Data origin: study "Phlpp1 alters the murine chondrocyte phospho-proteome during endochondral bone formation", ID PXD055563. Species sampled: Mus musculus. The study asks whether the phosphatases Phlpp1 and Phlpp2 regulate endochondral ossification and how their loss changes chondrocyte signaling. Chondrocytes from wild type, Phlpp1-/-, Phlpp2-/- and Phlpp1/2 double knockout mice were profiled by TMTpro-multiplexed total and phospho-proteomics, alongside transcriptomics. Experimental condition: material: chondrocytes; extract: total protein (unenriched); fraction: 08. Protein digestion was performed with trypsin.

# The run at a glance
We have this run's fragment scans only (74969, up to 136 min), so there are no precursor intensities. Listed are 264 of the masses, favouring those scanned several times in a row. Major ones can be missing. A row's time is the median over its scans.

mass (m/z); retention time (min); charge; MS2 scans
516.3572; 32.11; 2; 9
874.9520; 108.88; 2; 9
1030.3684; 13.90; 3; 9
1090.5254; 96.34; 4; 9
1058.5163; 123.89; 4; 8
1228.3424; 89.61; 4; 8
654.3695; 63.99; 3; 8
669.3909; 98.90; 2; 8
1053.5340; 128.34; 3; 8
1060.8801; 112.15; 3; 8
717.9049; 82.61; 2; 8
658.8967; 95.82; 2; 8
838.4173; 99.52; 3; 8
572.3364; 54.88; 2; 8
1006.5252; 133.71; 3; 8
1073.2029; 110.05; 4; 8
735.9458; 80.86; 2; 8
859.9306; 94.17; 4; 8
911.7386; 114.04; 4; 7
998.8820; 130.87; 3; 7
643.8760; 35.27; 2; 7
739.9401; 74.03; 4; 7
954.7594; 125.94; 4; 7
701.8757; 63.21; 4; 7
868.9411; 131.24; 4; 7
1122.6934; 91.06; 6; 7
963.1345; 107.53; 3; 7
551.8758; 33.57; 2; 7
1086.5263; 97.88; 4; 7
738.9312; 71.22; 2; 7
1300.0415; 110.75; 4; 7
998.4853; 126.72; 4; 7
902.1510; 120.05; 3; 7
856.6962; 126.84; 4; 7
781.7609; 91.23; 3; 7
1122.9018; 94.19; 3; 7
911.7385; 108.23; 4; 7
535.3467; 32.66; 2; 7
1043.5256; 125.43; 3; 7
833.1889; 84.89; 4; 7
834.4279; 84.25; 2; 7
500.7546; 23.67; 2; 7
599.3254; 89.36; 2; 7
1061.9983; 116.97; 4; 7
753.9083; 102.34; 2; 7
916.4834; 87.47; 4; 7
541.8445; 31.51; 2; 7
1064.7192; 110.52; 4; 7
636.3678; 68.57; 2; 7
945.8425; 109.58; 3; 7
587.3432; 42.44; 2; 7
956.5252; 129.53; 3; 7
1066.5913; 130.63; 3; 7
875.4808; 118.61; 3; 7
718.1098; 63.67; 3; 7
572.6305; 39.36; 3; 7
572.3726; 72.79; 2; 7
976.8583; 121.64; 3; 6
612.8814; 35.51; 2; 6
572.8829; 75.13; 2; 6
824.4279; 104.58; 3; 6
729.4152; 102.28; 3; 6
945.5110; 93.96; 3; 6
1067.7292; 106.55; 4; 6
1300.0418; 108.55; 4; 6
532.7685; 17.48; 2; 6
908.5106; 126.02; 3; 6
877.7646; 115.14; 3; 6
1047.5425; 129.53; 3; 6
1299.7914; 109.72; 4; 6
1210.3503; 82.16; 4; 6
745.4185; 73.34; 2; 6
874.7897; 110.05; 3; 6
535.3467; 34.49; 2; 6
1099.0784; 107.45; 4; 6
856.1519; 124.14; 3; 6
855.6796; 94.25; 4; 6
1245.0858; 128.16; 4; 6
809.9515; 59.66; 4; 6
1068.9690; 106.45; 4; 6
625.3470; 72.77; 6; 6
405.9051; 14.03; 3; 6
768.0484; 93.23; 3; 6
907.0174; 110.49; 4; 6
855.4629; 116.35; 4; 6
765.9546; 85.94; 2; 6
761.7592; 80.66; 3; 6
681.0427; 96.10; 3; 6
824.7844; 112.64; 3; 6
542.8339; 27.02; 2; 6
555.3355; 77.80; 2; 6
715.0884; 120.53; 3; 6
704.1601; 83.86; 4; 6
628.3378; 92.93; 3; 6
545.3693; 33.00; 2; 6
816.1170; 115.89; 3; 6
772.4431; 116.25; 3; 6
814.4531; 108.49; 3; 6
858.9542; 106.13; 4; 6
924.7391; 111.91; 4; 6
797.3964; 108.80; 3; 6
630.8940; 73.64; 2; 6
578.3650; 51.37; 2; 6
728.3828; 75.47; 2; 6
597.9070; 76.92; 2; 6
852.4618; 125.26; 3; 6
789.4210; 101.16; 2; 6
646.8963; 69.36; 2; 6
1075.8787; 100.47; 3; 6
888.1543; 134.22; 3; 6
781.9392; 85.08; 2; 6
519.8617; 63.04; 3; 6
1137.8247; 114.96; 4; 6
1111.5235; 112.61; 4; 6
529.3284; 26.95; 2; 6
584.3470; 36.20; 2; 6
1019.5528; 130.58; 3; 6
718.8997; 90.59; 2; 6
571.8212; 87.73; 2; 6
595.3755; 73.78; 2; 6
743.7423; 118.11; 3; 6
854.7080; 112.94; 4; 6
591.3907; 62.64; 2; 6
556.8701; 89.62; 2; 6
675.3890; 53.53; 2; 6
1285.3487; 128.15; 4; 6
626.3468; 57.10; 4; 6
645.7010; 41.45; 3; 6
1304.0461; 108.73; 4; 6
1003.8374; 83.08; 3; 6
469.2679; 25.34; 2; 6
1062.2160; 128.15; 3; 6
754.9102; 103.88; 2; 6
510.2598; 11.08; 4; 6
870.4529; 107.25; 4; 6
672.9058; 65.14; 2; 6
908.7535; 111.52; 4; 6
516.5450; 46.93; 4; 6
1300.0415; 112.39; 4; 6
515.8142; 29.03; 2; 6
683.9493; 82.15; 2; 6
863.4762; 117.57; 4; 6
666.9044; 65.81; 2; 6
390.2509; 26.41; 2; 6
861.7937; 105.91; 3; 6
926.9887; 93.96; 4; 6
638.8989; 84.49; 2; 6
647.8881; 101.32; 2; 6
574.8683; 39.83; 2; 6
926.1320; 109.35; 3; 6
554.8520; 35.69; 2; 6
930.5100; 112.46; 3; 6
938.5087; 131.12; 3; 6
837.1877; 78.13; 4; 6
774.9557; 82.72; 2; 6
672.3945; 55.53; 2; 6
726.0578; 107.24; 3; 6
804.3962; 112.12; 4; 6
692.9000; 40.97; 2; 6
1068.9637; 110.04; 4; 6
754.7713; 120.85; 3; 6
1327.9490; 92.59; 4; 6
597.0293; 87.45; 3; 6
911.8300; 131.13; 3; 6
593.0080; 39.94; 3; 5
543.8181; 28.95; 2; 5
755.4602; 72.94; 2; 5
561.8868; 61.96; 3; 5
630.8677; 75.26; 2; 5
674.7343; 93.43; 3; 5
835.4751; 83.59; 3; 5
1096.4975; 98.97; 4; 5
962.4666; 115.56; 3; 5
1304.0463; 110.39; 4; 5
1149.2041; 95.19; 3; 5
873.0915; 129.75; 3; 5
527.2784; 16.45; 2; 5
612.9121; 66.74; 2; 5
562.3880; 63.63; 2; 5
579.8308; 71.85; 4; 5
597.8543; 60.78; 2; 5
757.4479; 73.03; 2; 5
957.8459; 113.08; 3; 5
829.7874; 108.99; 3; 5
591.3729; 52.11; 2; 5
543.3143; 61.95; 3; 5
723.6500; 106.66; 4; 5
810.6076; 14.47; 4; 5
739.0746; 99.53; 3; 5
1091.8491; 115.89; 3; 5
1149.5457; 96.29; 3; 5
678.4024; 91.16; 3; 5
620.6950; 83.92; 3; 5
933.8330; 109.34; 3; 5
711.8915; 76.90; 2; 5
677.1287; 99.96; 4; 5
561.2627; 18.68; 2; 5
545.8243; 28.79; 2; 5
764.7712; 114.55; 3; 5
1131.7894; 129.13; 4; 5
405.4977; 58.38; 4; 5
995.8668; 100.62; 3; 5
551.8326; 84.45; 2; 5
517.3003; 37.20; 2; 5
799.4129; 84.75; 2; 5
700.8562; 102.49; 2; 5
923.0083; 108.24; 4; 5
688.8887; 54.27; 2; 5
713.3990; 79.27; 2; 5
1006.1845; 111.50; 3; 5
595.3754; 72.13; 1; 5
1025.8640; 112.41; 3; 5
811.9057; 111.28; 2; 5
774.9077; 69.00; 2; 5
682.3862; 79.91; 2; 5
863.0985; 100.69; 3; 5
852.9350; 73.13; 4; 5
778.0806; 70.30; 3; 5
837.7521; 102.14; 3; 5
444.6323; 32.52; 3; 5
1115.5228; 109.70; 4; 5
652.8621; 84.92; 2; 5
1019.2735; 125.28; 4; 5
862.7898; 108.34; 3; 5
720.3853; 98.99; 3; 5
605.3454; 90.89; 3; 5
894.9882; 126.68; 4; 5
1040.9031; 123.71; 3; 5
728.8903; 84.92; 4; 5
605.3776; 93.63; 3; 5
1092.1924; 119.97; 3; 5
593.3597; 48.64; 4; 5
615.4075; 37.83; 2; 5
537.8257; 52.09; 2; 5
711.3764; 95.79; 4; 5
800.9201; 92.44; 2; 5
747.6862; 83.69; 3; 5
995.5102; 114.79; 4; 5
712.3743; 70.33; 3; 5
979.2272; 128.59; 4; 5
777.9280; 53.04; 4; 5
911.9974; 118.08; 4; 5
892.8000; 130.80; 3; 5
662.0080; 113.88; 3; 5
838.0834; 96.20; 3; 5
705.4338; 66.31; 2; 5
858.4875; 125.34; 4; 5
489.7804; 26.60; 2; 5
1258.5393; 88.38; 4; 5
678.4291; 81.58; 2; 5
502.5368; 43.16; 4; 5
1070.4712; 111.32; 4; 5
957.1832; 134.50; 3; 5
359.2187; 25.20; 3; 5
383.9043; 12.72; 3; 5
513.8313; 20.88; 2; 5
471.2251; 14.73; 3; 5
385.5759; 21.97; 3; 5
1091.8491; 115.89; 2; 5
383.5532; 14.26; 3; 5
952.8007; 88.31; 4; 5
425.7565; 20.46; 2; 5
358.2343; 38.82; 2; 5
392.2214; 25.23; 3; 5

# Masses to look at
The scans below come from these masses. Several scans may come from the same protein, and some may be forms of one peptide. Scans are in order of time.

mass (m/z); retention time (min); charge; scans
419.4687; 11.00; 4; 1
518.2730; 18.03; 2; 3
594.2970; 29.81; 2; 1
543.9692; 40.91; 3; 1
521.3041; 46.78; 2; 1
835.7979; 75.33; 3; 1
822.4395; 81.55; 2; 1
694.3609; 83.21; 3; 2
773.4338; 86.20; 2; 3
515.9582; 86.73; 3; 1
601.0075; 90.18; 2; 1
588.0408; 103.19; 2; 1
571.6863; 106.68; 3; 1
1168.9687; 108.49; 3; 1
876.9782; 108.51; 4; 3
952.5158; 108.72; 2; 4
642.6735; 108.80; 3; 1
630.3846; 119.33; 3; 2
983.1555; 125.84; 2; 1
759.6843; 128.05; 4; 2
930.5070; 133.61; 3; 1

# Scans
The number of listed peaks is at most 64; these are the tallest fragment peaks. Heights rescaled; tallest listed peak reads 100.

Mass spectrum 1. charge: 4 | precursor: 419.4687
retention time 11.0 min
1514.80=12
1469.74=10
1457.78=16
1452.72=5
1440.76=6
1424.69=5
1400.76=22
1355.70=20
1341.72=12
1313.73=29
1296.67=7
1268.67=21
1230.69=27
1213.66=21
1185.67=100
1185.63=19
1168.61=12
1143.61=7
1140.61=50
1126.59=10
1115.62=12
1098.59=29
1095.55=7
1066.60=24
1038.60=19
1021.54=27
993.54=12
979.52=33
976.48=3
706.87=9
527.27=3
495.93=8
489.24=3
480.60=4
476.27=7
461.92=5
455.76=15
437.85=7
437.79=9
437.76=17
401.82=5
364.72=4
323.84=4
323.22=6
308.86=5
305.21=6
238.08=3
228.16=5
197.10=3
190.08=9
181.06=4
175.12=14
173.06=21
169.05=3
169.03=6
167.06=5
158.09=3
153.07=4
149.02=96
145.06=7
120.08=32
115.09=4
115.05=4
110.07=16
Annotated peaks: nothing assigned
Interpretation: no peptide assigned

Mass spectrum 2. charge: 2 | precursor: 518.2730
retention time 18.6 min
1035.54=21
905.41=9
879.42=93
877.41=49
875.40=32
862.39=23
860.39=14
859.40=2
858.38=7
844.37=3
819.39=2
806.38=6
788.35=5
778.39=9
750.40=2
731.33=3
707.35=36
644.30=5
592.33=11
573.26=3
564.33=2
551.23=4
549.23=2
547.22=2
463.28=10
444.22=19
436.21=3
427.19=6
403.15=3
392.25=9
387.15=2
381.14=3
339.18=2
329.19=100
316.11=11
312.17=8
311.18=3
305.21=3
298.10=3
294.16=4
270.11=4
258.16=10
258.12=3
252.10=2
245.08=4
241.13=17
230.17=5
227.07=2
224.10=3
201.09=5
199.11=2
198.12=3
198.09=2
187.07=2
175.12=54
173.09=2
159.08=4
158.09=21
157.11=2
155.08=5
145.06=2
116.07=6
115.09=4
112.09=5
Annotated peaks: 329.19: y3, 175.12: y1, 707.35: b4, 1035.54: parent, 158.09: y1-NH3, 444.22: y4, 592.33: b3, 316.11: internal AED, 463.28: b2, 392.25: b1, 312.17: y3-NH3, 427.19: y4-NH3, 112.09: immonium R-NH3, 201.09: internal AE, 644.30: y6, 155.08: internal GP, 245.08: internal ED, 270.11: internal DGP, 305.21: tag ion, 573.26: y5, 298.10: internal AED-H2O, 311.18: y3-H2O, 564.33: a3, 157.11: y1-H2O, 227.07: internal ED-H2O, 173.09: internal AE-CO
Interpretation: [+304.2071]-SAEDGPR (confidence 98%)
From: Ryanodine receptor 1 (Ryr1, E9PZQ0) (or a close relative)

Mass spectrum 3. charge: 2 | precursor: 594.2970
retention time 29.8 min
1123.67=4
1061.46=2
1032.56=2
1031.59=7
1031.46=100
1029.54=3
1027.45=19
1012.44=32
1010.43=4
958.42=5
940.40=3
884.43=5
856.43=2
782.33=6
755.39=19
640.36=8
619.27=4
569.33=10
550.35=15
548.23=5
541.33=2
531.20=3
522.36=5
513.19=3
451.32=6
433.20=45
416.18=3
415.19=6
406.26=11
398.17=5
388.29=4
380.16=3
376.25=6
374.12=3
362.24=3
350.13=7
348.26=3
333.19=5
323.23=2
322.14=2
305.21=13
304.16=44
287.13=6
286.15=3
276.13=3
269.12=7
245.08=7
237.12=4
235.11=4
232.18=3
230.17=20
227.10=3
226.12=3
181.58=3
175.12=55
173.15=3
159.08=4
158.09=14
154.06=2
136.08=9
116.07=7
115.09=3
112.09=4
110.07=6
Annotated peaks: 175.12: y1, 433.20: y3, 304.16: y2, 755.39: b4, 158.09: y1-NH3, 305.21: tag ion, 406.26: b1, 569.33: b2, 136.08: immonium Y, 640.36: b3, 350.13: internal YAD, 245.08: internal DE, 287.13: y2-NH3, 415.19: y3-H2O, 782.33: y6, 548.23: y4, 884.43: b5, 619.27: y5, 112.09: immonium R-NH3, 235.11: internal YA, 531.20: y4-NH3, 374.12: internal DEE, 286.15: y2-H2O, 416.18: y3-NH3, 541.33: a2, 856.43: a5
Interpretation: [+304.2071]-TYADEER (confidence 99%)
From: Cysteine-rich motor neuron 1 protein (Crim1, Q9JLL0)

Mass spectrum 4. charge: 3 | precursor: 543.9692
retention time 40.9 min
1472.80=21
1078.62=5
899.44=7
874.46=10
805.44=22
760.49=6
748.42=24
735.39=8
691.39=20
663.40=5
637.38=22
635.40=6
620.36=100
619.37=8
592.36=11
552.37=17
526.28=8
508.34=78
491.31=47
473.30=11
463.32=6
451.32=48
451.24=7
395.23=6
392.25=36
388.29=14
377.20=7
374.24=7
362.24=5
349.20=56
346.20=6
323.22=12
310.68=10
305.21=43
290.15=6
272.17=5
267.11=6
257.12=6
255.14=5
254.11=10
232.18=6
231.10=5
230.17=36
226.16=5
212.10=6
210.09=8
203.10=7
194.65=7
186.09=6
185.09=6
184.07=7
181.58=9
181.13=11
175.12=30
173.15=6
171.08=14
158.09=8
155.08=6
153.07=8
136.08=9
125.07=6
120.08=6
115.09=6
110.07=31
Annotated peaks: 620.36: b3, 508.34: y2, 451.32: y1, 491.31: b2, 305.21: tag ion, 392.25: b1, 748.42: b5, 637.38: y3, 805.44: b6, 691.39: b4, 473.30: b2-H2O, 592.36: a3, 310.68: y3-NH3++, 874.46: b7-H2O, 619.37: y3-H2O, 203.10: internal TE-CO, 463.32: a2, 186.09: internal AGG, 226.16: y1++, 231.10: internal TE, 663.40: a4
Interpretation: [+304.2071]-SVEAGGSTEGK[+304.2071] (confidence 99%)
From: Solute carrier family 23 member 2 (Slc23a2, Q9EPR4)

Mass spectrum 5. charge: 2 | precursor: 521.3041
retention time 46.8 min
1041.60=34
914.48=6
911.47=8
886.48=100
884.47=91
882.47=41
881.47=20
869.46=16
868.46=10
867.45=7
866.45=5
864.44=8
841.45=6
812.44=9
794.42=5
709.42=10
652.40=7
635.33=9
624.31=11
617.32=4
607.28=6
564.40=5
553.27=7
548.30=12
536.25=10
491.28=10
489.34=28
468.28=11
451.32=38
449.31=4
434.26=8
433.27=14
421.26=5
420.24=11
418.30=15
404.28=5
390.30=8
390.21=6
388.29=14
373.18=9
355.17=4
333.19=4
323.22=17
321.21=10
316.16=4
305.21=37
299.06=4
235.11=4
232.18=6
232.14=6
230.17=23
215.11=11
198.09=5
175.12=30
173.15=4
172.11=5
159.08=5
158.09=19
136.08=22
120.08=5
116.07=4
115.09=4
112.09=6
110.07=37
Annotated peaks: 305.21: tag ion, 1041.60: parent, 175.12: y1, 489.34: b2, 136.08: immonium Y, 158.09: y1-NH3, 418.30: b1, 624.31: y6, 215.11: y2-NH3, 536.25: y5-NH3, 709.42: b4, 373.18: y4-NH3, 390.30: a1, 652.40: b3, 553.27: y5, 112.09: immonium R-NH3, 607.28: y6-NH3, 390.21: y4, 232.14: y2, 316.16: y3-NH3, 333.19: y3
Interpretation: [+304.2071]-LAYGTGR (confidence 99%)
From: Protein DDI1 homolog 2 (Ddi2, A2ADY9)

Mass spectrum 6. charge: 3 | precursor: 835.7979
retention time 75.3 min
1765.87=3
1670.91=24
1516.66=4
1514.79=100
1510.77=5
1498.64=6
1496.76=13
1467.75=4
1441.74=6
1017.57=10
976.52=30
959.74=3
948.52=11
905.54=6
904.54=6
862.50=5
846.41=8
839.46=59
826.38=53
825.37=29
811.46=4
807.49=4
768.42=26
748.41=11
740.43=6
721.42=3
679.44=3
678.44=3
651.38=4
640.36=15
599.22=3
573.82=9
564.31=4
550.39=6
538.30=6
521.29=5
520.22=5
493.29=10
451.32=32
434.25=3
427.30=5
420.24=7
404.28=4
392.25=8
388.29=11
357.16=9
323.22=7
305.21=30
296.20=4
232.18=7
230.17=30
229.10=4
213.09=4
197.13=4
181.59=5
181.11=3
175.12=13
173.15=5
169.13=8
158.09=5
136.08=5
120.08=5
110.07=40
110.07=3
Annotated peaks: 839.46: b5, 110.07: immonium H, 451.32: y1, 305.21: tag ion, 976.52: b6, 768.42: b4, 640.36: b3, 948.52: a6, 493.29: b2, 357.16: internal VC[+57.0215]P, 573.82: b8++, 392.25: b1, 905.54: y5 isotope, 550.39: y2, 538.30: b7++, 904.54: y5, 740.43: a4, 120.08: immonium F, 811.46: a5, 807.49: y4, 296.20: internal PVV, 678.44: y3
Interpretation: [+304.2071]-STFQAHVAPVVC[+57.0215]PEQVK[+304.2071] (confidence 99%)
From: Protein IMPACT (Impact, O55091)

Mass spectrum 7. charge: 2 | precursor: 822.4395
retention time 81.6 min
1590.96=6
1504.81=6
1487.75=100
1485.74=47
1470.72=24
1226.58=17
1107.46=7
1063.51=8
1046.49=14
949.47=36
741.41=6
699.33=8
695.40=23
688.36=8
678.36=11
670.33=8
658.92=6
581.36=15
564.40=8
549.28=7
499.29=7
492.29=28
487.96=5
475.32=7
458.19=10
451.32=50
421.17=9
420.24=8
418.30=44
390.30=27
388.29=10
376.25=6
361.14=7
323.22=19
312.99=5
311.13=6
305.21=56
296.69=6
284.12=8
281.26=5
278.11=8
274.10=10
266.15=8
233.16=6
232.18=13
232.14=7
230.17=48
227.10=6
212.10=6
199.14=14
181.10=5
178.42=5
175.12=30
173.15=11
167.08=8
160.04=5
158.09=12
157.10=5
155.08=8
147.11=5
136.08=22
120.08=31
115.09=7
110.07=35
Annotated peaks: 305.21: tag ion, 418.30: b1, 949.47: y9, 120.08: immonium F, 175.12: y1, 492.29: y4, 390.30: a1, 695.40: b3, 136.08: immonium Y, 1226.58: y11, 581.36: b2, 1046.49: y10-NH3, 158.09: y1-NH3, 678.36: y6, 274.10: internal SGE, 458.19: internal PSSGE, 421.17: internal SGEF, 1063.51: y10, 361.14: internal SSGE, 232.14: y2
Interpretation: [+304.2071]-IYNPSSGEFLGR (confidence 99%)
From: Sodium/potassium-transporting ATPase subunit beta-3 (Atp1b3, P97370)

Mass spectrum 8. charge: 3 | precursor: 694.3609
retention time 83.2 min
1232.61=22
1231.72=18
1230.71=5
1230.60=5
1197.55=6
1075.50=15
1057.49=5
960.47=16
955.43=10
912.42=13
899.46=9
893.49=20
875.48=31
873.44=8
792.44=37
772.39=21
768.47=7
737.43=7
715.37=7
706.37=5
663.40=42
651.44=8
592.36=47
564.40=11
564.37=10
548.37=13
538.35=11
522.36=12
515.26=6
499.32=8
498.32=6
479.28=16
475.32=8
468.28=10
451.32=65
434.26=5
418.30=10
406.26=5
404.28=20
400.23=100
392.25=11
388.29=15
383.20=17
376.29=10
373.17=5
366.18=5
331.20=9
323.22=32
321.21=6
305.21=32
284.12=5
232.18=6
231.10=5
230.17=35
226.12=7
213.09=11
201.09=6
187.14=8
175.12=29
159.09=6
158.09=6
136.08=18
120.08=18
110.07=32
Annotated peaks: 400.23: y3, 592.36: b3, 663.40: b4, 792.44: b5, 305.21: tag ion, 875.48: b6-H2O, 175.12: y1, 772.39: y7, 893.49: b6, 383.20: y3-NH3, 479.28: b2, 960.47: y9, 1075.50: y10, 392.25: b1, 213.09: internal DP, 564.37: a3, 873.44: y8, 715.37: y6, 226.12: internal PQ, 201.09: internal AE, 515.26: y4, 158.09: y1-NH3, 231.10: internal ET, 373.17: internal GSLD, 1057.49: y10-H2O
Interpretation: [+304.2071]-SSLAETLDSTGSLDPQR (confidence 99%)
From: Solute carrier family 23 member 2 (Slc23a2, Q9EPR4)

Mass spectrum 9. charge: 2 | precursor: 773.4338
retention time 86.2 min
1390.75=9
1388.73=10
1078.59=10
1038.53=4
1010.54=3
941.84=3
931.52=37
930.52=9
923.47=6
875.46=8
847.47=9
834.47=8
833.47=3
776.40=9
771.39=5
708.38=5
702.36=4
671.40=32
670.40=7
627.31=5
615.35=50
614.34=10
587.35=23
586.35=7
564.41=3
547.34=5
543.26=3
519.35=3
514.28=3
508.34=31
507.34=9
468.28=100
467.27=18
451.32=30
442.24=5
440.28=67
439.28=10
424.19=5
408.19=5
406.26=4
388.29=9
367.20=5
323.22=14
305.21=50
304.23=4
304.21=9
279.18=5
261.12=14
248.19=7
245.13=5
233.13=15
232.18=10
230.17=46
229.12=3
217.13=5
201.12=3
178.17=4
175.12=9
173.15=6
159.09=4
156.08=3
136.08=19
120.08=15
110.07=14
Annotated peaks: 468.28: b1, 440.28: a1, 615.35: b2, 305.21: tag ion, 931.52: y5, 671.40: y3, 508.34: y2, 451.32: y1, 587.35: a2, 136.08: immonium Y, 120.08: immonium F, 233.13: internal PY-CO, 261.12: internal PY, 1078.59: y6, 847.47: a4, 875.46: b4, 834.47: y4, 408.19: internal FPY, 217.13: internal FP-CO, 424.19: internal PYY, 245.13: internal FP, 1038.53: b5, 1010.54: a5
Interpretation: [+304.2071]-YFPYYGK[+304.2071] (confidence 99%)
From: Sodium/potassium-transporting ATPase subunit beta-3 (Atp1b3, P97370) (or a close relative)

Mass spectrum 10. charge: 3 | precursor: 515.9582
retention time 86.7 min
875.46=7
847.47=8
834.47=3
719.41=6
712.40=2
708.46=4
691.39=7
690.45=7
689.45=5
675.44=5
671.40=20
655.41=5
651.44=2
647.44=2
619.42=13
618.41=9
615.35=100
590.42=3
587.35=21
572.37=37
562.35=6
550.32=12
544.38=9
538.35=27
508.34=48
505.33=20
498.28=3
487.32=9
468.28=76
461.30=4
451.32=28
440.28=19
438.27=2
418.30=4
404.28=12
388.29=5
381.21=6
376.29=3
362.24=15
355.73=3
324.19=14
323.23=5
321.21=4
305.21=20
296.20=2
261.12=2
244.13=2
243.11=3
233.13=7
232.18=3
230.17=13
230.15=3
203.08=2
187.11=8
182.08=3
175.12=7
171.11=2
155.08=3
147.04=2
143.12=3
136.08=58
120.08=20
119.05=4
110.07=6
The same neutral mass as scan 9, in a different charge state. The peaks in common include that scan's b1, b2, b4, y1, y2, y3 and y4.
Annotated peaks: 615.35: b2, 468.28: b1, 136.08: immonium Y, 508.34: y2, 451.32: y1, 587.35: a2, 120.08: immonium F, 671.40: y3, 305.21: tag ion, 440.28: a1, 847.47: a4, 875.46: b4, 233.13: internal PY-CO, 834.47: y4, 712.40: b3, 261.12: internal PY
Interpretation: [+304.2071]-YFPYYGK[+304.2071] (confidence 99%)
From: Sodium/potassium-transporting ATPase subunit beta-3 (Atp1b3, P97370) (or a close relative)

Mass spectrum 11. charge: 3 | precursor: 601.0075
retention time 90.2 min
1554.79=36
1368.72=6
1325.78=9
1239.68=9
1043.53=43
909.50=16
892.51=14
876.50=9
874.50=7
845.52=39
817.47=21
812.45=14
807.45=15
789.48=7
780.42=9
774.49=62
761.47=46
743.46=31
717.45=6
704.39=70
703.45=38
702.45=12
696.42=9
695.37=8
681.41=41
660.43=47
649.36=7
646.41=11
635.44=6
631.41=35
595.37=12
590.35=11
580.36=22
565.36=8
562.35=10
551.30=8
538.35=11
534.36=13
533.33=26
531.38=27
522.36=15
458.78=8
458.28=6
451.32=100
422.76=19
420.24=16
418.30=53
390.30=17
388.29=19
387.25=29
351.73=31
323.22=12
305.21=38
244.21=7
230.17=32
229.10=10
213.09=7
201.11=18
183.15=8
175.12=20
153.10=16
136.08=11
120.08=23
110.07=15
Annotated peaks: 451.32: y1, 418.30: b1, 660.43: b3, 761.47: b4, 681.41: y3, 305.21: tag ion, 743.46: b4-H2O, 531.38: b2, 580.36: y2, 390.30: a1, 909.50: y5, 812.45: y4, 892.51: b5, 562.35: y2-H2O, 874.50: b5-H2O
Interpretation: [+304.2071]-IIETMPMTEK[+304.2071] (confidence 99%)
From: Acyl-CoA-binding domain-containing protein 5 (Acbd5, Q5XG73)

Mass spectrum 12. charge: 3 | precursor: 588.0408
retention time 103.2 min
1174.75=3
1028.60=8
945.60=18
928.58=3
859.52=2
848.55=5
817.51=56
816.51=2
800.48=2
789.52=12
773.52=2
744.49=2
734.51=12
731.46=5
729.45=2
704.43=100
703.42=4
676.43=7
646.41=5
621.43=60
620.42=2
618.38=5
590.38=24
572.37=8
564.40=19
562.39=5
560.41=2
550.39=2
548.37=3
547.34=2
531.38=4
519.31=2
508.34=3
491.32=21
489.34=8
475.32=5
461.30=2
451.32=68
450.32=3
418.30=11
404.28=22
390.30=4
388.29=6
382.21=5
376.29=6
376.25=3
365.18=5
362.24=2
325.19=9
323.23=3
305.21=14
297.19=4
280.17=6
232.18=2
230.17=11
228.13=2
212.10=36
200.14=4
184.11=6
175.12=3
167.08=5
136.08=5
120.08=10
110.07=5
Annotated peaks: 704.43: b4, 451.32: y1, 621.43: y3, 817.51: b5, 212.10: internal PN, 590.38: b3, 404.28: b1, 491.32: b2, 564.40: y2, 945.60: y6, 305.21: tag ion, 789.52: a5, 734.51: y4, 325.19: internal NLP, 572.37: b3-H2O, 1028.60: b7, 676.43: a4, 184.11: internal PN-CO, 376.29: a1, 848.55: y5, 562.39: a3, 382.21: internal PNIG, 200.14: internal NL-CO, 928.58: y6-NH3, 228.13: internal NL, 800.48: b5-NH3
Interpretation: [+304.2071]-VSVNLPNIGIK[+304.2071] (confidence 99%)
From: Mevalonate kinase (Mvk, Q9R008)

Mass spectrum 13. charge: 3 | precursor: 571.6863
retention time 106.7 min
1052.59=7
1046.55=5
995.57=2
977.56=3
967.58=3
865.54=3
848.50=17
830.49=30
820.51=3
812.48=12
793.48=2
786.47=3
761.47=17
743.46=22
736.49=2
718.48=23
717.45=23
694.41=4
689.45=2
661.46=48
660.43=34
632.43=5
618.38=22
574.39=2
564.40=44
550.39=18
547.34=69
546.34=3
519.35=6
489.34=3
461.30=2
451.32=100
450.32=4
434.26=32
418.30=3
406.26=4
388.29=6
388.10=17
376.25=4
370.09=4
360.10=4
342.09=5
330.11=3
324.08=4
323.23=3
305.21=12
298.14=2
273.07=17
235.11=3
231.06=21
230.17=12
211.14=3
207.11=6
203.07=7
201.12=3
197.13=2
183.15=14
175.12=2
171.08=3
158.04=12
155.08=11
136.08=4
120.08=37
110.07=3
Annotated peaks: 451.32: y1, 547.34: b2, 661.46: y3, 564.40: y2, 120.08: immonium F, 660.43: b3, 434.26: b1, 830.49: b5-H2O, 718.48: y4, 743.46: b4-H2O, 848.50: b5, 761.47: b4, 183.15: internal PL-CO, 305.21: tag ion, 155.08: internal GP, 1052.59: b7, 519.35: a2, 207.11: internal SF-CO, 632.43: a3, 406.26: a1, 211.14: internal PL, 977.56: b6-H2O, 820.51: a5, 967.58: a6, 235.11: internal SF, 865.54: y5, 995.57: b6
Interpretation: [+304.2071]-ELLTSFGPLK[+304.2071] (confidence 99%)
From: Splicing factor U2AF 65 kDa subunit (U2af2, P26369)

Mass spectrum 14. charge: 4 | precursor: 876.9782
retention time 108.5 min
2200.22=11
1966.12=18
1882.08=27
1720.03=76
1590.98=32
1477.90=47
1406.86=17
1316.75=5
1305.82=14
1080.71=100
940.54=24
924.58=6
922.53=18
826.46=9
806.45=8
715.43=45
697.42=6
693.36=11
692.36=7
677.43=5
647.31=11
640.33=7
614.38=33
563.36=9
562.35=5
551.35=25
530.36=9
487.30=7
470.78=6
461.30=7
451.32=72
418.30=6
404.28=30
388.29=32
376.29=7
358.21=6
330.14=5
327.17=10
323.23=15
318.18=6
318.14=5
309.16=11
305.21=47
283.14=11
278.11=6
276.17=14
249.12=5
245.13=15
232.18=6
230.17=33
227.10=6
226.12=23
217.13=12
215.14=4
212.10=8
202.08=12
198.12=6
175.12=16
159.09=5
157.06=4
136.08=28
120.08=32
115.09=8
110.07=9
Annotated peaks: 1080.71: b4, 1720.03: b10, 451.32: y1, 305.21: tag ion, 1477.90: b8, 715.43: y3, 614.38: y2, 120.08: immonium F, 1590.98: b9, 404.28: b1, 136.08: immonium Y, 551.35: b2, 940.54: y5, 226.12: internal PQ, 1966.12: b12-H2O, 922.53: y5-H2O, 1406.86: b7, 245.13: internal FP, 1305.82: b6, 217.13: internal FP-CO, 309.16: internal PQT-H2O, 2200.22: b14-H2O, 327.17: internal PQT, 530.36: internal PK[+304.2071], 826.46: y4-NH3, 376.29: a1, 640.33: internal PQTALE, 470.78: y5++, 227.10: internal EP, 198.12: internal PQ-CO, 697.42: y3-H2O, 677.43: internal FPK[+304.2071], 249.12: internal TF
Interpretation: [+304.2071]-VFPK[+304.2071]PQTALEYTFSMSEPQTYK[+304.2071] (confidence 99%)
From: Sodium/potassium-transporting ATPase subunit beta-3 (Atp1b3, P97370)

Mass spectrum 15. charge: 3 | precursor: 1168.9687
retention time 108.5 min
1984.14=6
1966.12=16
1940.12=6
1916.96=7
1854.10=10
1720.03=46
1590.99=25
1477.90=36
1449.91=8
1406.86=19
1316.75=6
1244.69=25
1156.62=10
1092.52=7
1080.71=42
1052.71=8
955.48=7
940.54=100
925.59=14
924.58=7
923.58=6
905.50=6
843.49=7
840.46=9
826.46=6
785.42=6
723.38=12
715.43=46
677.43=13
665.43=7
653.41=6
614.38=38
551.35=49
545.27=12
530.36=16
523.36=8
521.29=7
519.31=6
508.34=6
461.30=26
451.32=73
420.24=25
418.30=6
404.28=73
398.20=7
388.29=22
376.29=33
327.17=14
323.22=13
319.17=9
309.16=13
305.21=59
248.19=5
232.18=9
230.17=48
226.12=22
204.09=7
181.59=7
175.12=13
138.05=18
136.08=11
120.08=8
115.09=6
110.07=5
The same neutral mass as scan 14, at another charge and at about the same time. Recurring here: scan 14's b7, b8, b9, b10, y1, y2, y3 and y5.
Annotated peaks: 940.54: y5, 404.28: b1, 451.32: y1, 305.21: tag ion, 551.35: b2, 715.43: y3, 1720.03: b10, 1080.71: b4, 614.38: y2, 1477.90: b8, 376.29: a1, 1590.99: b9, 226.12: internal PQ, 1406.86: b7, 1966.12: b12-H2O, 530.36: internal PK[+304.2071], 327.17: internal PQT, 677.43: internal FPK[+304.2071], 309.16: internal PQT-H2O, 136.08: immonium Y, 1156.62: y7, 523.36: a2, 1449.91: a8, 120.08: immonium F, 1052.71: a4, 398.20: internal PQTA, 843.49: y4, 1984.14: b12, 653.41: b6++, 826.46: y4-NH3
Interpretation: [+304.2071]-VFPK[+304.2071]PQTALEYTFSMSEPQTYK[+304.2071] (confidence 99%)
From: Sodium/potassium-transporting ATPase subunit beta-3 (Atp1b3, P97370)

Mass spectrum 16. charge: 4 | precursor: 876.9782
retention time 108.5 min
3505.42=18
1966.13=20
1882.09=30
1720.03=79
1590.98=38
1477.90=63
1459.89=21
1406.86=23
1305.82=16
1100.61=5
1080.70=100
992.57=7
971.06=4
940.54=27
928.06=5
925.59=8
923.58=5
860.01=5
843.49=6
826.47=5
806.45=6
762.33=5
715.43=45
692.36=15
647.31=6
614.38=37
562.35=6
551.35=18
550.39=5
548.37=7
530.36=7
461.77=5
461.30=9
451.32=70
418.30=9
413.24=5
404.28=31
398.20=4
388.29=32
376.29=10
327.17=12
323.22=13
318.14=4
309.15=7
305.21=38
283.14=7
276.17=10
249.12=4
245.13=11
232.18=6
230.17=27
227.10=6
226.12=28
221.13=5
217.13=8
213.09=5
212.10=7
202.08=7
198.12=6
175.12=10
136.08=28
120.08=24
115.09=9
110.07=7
The same precursor as scan 14 and at about the same time. Shared peaks include that scan's b7, b8, b9, b10, y1, y2, y3 and y5.
Annotated peaks: 1080.70: b4, 1720.03: b10, 451.32: y1, 1477.90: b8, 715.43: y3, 1590.98: b9, 305.21: tag ion, 614.38: y2, 404.28: b1, 136.08: immonium Y, 226.12: internal PQ, 940.54: y5, 120.08: immonium F, 1406.86: b7, 1459.89: b8-H2O, 1966.13: b12-H2O, 551.35: b2, 1305.82: b6, 327.17: internal PQT, 245.13: internal FP, 376.29: a1, 217.13: internal FP-CO, 992.57: b12++, 309.15: internal PQT-H2O, 530.36: internal PK[+304.2071], 198.12: internal PQ-CO, 227.10: internal EP, 843.49: y4, 826.47: y4-NH3, 413.24: y4-H2O++, 221.13: internal TF-CO, 461.77: y5-H2O++, 1100.61: b14-H2O++, 249.12: internal TF, 398.20: internal PQTA
Interpretation: [+304.2071]-VFPK[+304.2071]PQTALEYTFSMSEPQTYK[+304.2071] (confidence 99%)
From: Sodium/potassium-transporting ATPase subunit beta-3 (Atp1b3, P97370)

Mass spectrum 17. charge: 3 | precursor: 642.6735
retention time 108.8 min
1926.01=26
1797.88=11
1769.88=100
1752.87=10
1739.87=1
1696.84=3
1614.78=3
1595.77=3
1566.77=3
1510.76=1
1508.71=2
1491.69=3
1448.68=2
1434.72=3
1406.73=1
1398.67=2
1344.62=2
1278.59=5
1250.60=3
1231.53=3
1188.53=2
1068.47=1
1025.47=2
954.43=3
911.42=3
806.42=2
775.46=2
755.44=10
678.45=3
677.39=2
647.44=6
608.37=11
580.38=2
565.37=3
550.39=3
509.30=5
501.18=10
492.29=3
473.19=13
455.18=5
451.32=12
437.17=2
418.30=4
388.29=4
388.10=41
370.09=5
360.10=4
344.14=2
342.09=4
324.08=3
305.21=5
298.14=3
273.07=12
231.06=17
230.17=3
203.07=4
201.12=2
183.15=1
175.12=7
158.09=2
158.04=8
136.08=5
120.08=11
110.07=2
Annotated peaks: 1926.01: parent, 120.08: immonium F, 175.12: y1, 136.08: immonium Y, 305.21: tag ion, 418.30: b1, 565.37: b2, 492.29: y4, 1434.72: b10, 678.45: b3, 954.43: y9-NH3, 1231.53: y11-NH3, 1491.69: y13-NH3, 158.09: y1-NH3, 1344.62: y12-NH3, 1508.71: y13, 1406.73: a10, 1068.47: y10-NH3
Interpretation: [+304.2071]-LFIYNPSSGEFLGR, carrying a sodium ion in place of a proton (+21.982 Da) at an undetermined site (confidence 40%)
From: Sodium/potassium-transporting ATPase subunit beta-3 (Atp1b3, P97370), if the peptide is right

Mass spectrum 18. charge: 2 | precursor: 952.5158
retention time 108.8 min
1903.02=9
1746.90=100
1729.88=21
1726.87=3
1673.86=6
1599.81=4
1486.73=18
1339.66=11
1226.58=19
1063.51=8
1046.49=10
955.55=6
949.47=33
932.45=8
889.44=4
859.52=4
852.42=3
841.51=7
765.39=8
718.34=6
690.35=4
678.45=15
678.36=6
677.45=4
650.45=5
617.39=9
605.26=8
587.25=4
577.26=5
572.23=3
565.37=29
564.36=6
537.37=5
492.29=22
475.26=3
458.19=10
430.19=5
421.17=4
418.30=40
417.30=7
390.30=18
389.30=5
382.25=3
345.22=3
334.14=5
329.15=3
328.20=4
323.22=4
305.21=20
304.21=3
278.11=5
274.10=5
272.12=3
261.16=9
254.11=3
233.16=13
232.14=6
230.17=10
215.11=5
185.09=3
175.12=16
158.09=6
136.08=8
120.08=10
Compared with scan 7, this peptide measures about 260.15 Da heavier. Shared peaks include scan 7's b1, y1, y2, y4, y6, y9, y10 and y11. Moved by the same mass: scan 7's b2 to 841.51 (b4 here), b3 to 955.55 (b5 here).
Annotated peaks: 418.30: b1, 949.47: y9, 565.37: b2, 492.29: y4, 305.21: tag ion, 1226.58: y11, 390.30: a1, 1486.73: y13, 175.12: y1, 678.45: b3, 233.16: internal FI-CO, 1339.66: y12, 458.19: internal PSSGE, 120.08: immonium F, 1046.49: y10-NH3, 261.16: internal FI, 765.39: y7, 605.26: internal PSSGEF, 136.08: immonium Y, 932.45: y9-NH3, 1063.51: y10, 841.51: b4, 232.14: y2, 158.09: y1-NH3, 678.36: y6, 955.55: b5, 278.11: internal YN, 274.10: internal SGE, 650.45: a3, 334.14: internal GEF, 215.11: y2-NH3, 537.37: a2, 328.20: y3-NH3, 421.17: internal SGEF, 345.22: y3, 254.11: internal PSS-H2O, 475.26: y4-NH3, 185.09: internal PS, 329.15: internal PSSG, 272.12: internal PSS, 852.42: y8
Interpretation: [+304.2071]-LFIYNPSSGEFLGR (confidence 99%)
From: Sodium/potassium-transporting ATPase subunit beta-3 (Atp1b3, P97370)

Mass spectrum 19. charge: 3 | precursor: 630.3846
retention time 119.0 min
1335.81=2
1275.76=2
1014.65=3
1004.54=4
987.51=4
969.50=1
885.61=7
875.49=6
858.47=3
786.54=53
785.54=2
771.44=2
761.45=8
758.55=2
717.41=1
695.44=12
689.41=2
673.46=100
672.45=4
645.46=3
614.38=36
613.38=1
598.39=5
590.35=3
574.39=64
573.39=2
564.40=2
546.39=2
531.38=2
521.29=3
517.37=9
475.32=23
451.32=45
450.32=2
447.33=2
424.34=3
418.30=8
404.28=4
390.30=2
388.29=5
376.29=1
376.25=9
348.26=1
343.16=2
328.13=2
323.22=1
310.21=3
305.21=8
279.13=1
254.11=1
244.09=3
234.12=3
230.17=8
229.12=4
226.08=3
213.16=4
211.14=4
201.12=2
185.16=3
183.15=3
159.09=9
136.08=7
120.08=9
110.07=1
Annotated peaks: 673.46: b4, 574.39: b3, 786.54: b5, 451.32: y1, 614.38: y2, 475.32: b2, 376.25: b1, 120.08: immonium F, 305.21: tag ion, 761.45: y3, 885.61: b6, 136.08: immonium Y, 875.49: y4, 987.51: y5-NH3, 229.12: internal VE, 1004.54: y5, 213.16: internal VL, 185.16: internal VL-CO, 244.09: internal EN, 645.46: a4, 226.08: internal EN-H2O, 858.47: y4-NH3, 1014.65: b7, 546.39: a3, 201.12: internal VE-CO, 1275.76: b9, 343.16: internal VEN, 447.33: a2, 758.55: a5, 348.26: a1
Interpretation: [+304.2071]-AVVVLVENFYK[+304.2071] (confidence 99%)
From: Protein S100-A16 (S100a16, Q9D708)

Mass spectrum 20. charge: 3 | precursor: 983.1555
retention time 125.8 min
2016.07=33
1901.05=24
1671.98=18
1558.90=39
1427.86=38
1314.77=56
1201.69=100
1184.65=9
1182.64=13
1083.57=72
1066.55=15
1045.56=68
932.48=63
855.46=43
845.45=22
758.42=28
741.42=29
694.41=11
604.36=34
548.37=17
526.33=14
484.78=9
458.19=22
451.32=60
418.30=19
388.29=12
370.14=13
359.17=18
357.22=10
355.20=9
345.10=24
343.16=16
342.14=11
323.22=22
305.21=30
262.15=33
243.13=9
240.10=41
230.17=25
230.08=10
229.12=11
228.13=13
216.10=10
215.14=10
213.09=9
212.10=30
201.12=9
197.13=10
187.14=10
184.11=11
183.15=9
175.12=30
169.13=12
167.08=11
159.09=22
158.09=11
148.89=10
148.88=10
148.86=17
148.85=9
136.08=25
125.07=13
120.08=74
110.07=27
Annotated peaks: nothing assigned
Interpretation: no peptide assigned

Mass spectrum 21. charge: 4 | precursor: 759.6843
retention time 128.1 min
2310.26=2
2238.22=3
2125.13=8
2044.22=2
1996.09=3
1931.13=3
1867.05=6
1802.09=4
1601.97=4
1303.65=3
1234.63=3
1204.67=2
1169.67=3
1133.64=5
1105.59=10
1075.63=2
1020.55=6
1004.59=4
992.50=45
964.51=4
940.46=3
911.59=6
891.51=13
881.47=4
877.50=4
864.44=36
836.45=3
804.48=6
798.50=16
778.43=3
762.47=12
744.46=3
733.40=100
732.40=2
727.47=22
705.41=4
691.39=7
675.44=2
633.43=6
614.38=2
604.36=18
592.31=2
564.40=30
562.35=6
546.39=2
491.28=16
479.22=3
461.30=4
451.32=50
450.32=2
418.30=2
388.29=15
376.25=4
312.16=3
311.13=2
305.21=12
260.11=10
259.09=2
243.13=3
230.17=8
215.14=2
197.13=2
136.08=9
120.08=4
Annotated peaks: 733.40: b4, 451.32: y1, 992.50: b6, 864.44: b5, 564.40: y2, 727.47: y3, 604.36: b3, 491.28: b2, 798.50: y4, 762.47: internal ESLK[+304.2071], 305.21: tag ion, 260.11: internal MQ, 1105.59: b7, 136.08: immonium Y, 2125.13: b13, 691.39: internal K[+304.2071]EE, 633.43: internal SLK[+304.2071], 911.59: y5, 804.48: internal LK[+304.2071]EE, 562.35: internal K[+304.2071]E, 1867.05: b11, 1601.97: y8, 705.41: a4, 1802.09: y10, 964.51: a6, 376.25: b1, 243.13: internal LE, 1931.13: y11, 1234.63: b8, 1303.65: b9-H2O, 1996.09: b12, 2238.22: b14, 836.45: a5, 1169.67: y7, 546.39: y2-H2O, 259.09: internal EE, 675.44: internal LK[+304.2071]E, 215.14: internal LE-CO, 2044.22: y12
Interpretation: [+304.2071]-ADLEMQIESLK[+304.2071]EELAYLK[+304.2071] (confidence 99%)
From: Keratin, type I cytoskeletal 14 (KRT14, P02533, Homo sapiens) (or a close relative), a common contaminant

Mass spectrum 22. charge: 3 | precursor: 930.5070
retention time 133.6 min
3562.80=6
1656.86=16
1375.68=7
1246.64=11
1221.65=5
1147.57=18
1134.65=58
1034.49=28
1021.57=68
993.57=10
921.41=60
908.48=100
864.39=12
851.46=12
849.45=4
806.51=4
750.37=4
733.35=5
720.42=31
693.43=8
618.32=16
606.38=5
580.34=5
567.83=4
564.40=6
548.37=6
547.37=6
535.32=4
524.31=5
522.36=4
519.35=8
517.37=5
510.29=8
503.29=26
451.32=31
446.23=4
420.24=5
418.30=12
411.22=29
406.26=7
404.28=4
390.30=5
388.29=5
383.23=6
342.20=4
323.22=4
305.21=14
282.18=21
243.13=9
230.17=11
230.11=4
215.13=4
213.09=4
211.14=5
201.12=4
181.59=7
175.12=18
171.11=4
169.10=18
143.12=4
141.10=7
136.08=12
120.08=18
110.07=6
Annotated peaks: 451.32: y1, 120.08: immonium F, 305.21: tag ion, 136.08: immonium Y, 510.29: y6-H2O++, 564.40: y2, 517.37: b2, 404.28: b1
Interpretation: [+304.2071]-VLRQYFDINNSPSEEQIK[+304.2071] selected as M+1 (confidence 50%); alternatively [+304.2071]-VLRQYFDIN[+0.9840]NSPSEEQIK[+304.2071] (confidence 10%); alternatively [+304.2071]-VLRQYFDINN[+0.9840]SPSEEQIK[+304.2071] (confidence 10%)
Either deamidation, or the instrument picked a heavier isotope.
From: Zinc finger homeobox protein 3 (Zfhx3, Q61329), if the peptide is right

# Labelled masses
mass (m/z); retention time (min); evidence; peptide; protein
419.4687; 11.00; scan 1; unknown; -
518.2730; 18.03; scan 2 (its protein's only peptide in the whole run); [+304.2071]-SAEDGPR; Ryr1 (or a close relative) (rests on one peptide)
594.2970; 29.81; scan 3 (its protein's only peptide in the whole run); [+304.2071]-TYADEER; Crim1 (rests on one peptide)
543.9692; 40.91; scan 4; [+304.2071]-SVEAGGSTEGK[+304.2071]; Slc23a2
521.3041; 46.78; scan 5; [+304.2071]-LAYGTGR; Ddi2
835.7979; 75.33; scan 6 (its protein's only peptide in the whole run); [+304.2071]-STFQAHVAPVVC[+57.0215]PEQVK[+304.2071]; Impact (rests on one peptide)
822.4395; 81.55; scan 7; [+304.2071]-IYNPSSGEFLGR; Atp1b3
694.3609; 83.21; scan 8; [+304.2071]-SSLAETLDSTGSLDPQR; Slc23a2
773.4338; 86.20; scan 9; [+304.2071]-YFPYYGK[+304.2071]; Atp1b3 (or a close relative)
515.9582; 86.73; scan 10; [+304.2071]-YFPYYGK[+304.2071]; Atp1b3 (or a close relative)
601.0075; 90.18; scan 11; [+304.2071]-IIETMPMTEK[+304.2071]; Acbd5
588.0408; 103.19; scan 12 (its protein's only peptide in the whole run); [+304.2071]-VSVNLPNIGIK[+304.2071]; Mvk (rests on one peptide)
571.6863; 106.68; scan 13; [+304.2071]-ELLTSFGPLK[+304.2071]; U2af2
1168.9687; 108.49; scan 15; [+304.2071]-VFPK[+304.2071]PQTALEYTFSMSEPQTYK[+304.2071]; Atp1b3
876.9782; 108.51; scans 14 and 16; [+304.2071]-VFPK[+304.2071]PQTALEYTFSMSEPQTYK[+304.2071]; Atp1b3
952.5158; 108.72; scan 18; [+304.2071]-LFIYNPSSGEFLGR; Atp1b3
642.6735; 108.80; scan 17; [+304.2071]-LFIYNPSSGEFLGR, carrying a sodium ion in place of a proton (+21.982 Da) at an undetermined site (only a guess); Atp1b3, if the peptide is right
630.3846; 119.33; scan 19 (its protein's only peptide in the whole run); [+304.2071]-AVVVLVENFYK[+304.2071]; S100a16 (rests on one peptide)
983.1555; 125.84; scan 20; unknown; -
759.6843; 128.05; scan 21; [+304.2071]-ADLEMQIESLK[+304.2071]EELAYLK[+304.2071]; KRT14 of Homo sapiens (or a close relative), a contaminant
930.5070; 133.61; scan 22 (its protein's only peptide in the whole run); [+304.2071]-VLRQYFDINNSPSEEQIK[+304.2071] selected as M+1 (uncertain); Zfhx3, if the peptide is right (rests on one peptide)

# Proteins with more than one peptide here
- Scans 4 and 8: 2 peptides of Solute carrier family 23 member 2 (Slc23a2, Q9EPR4). These scans cover residues 12-22 and 70-86 of its 648 residues.
- Scans 7, 9, 10, 14, 15, 16 and 18: 4 peptides of Sodium/potassium-transporting ATPase subunit beta-3 (Atp1b3, P97370). These scans cover residues 18-31, 83-104 and 213-219 of its 278 residues. 1 of the peptides could also come from a close relative. Scan 17 may belong here too.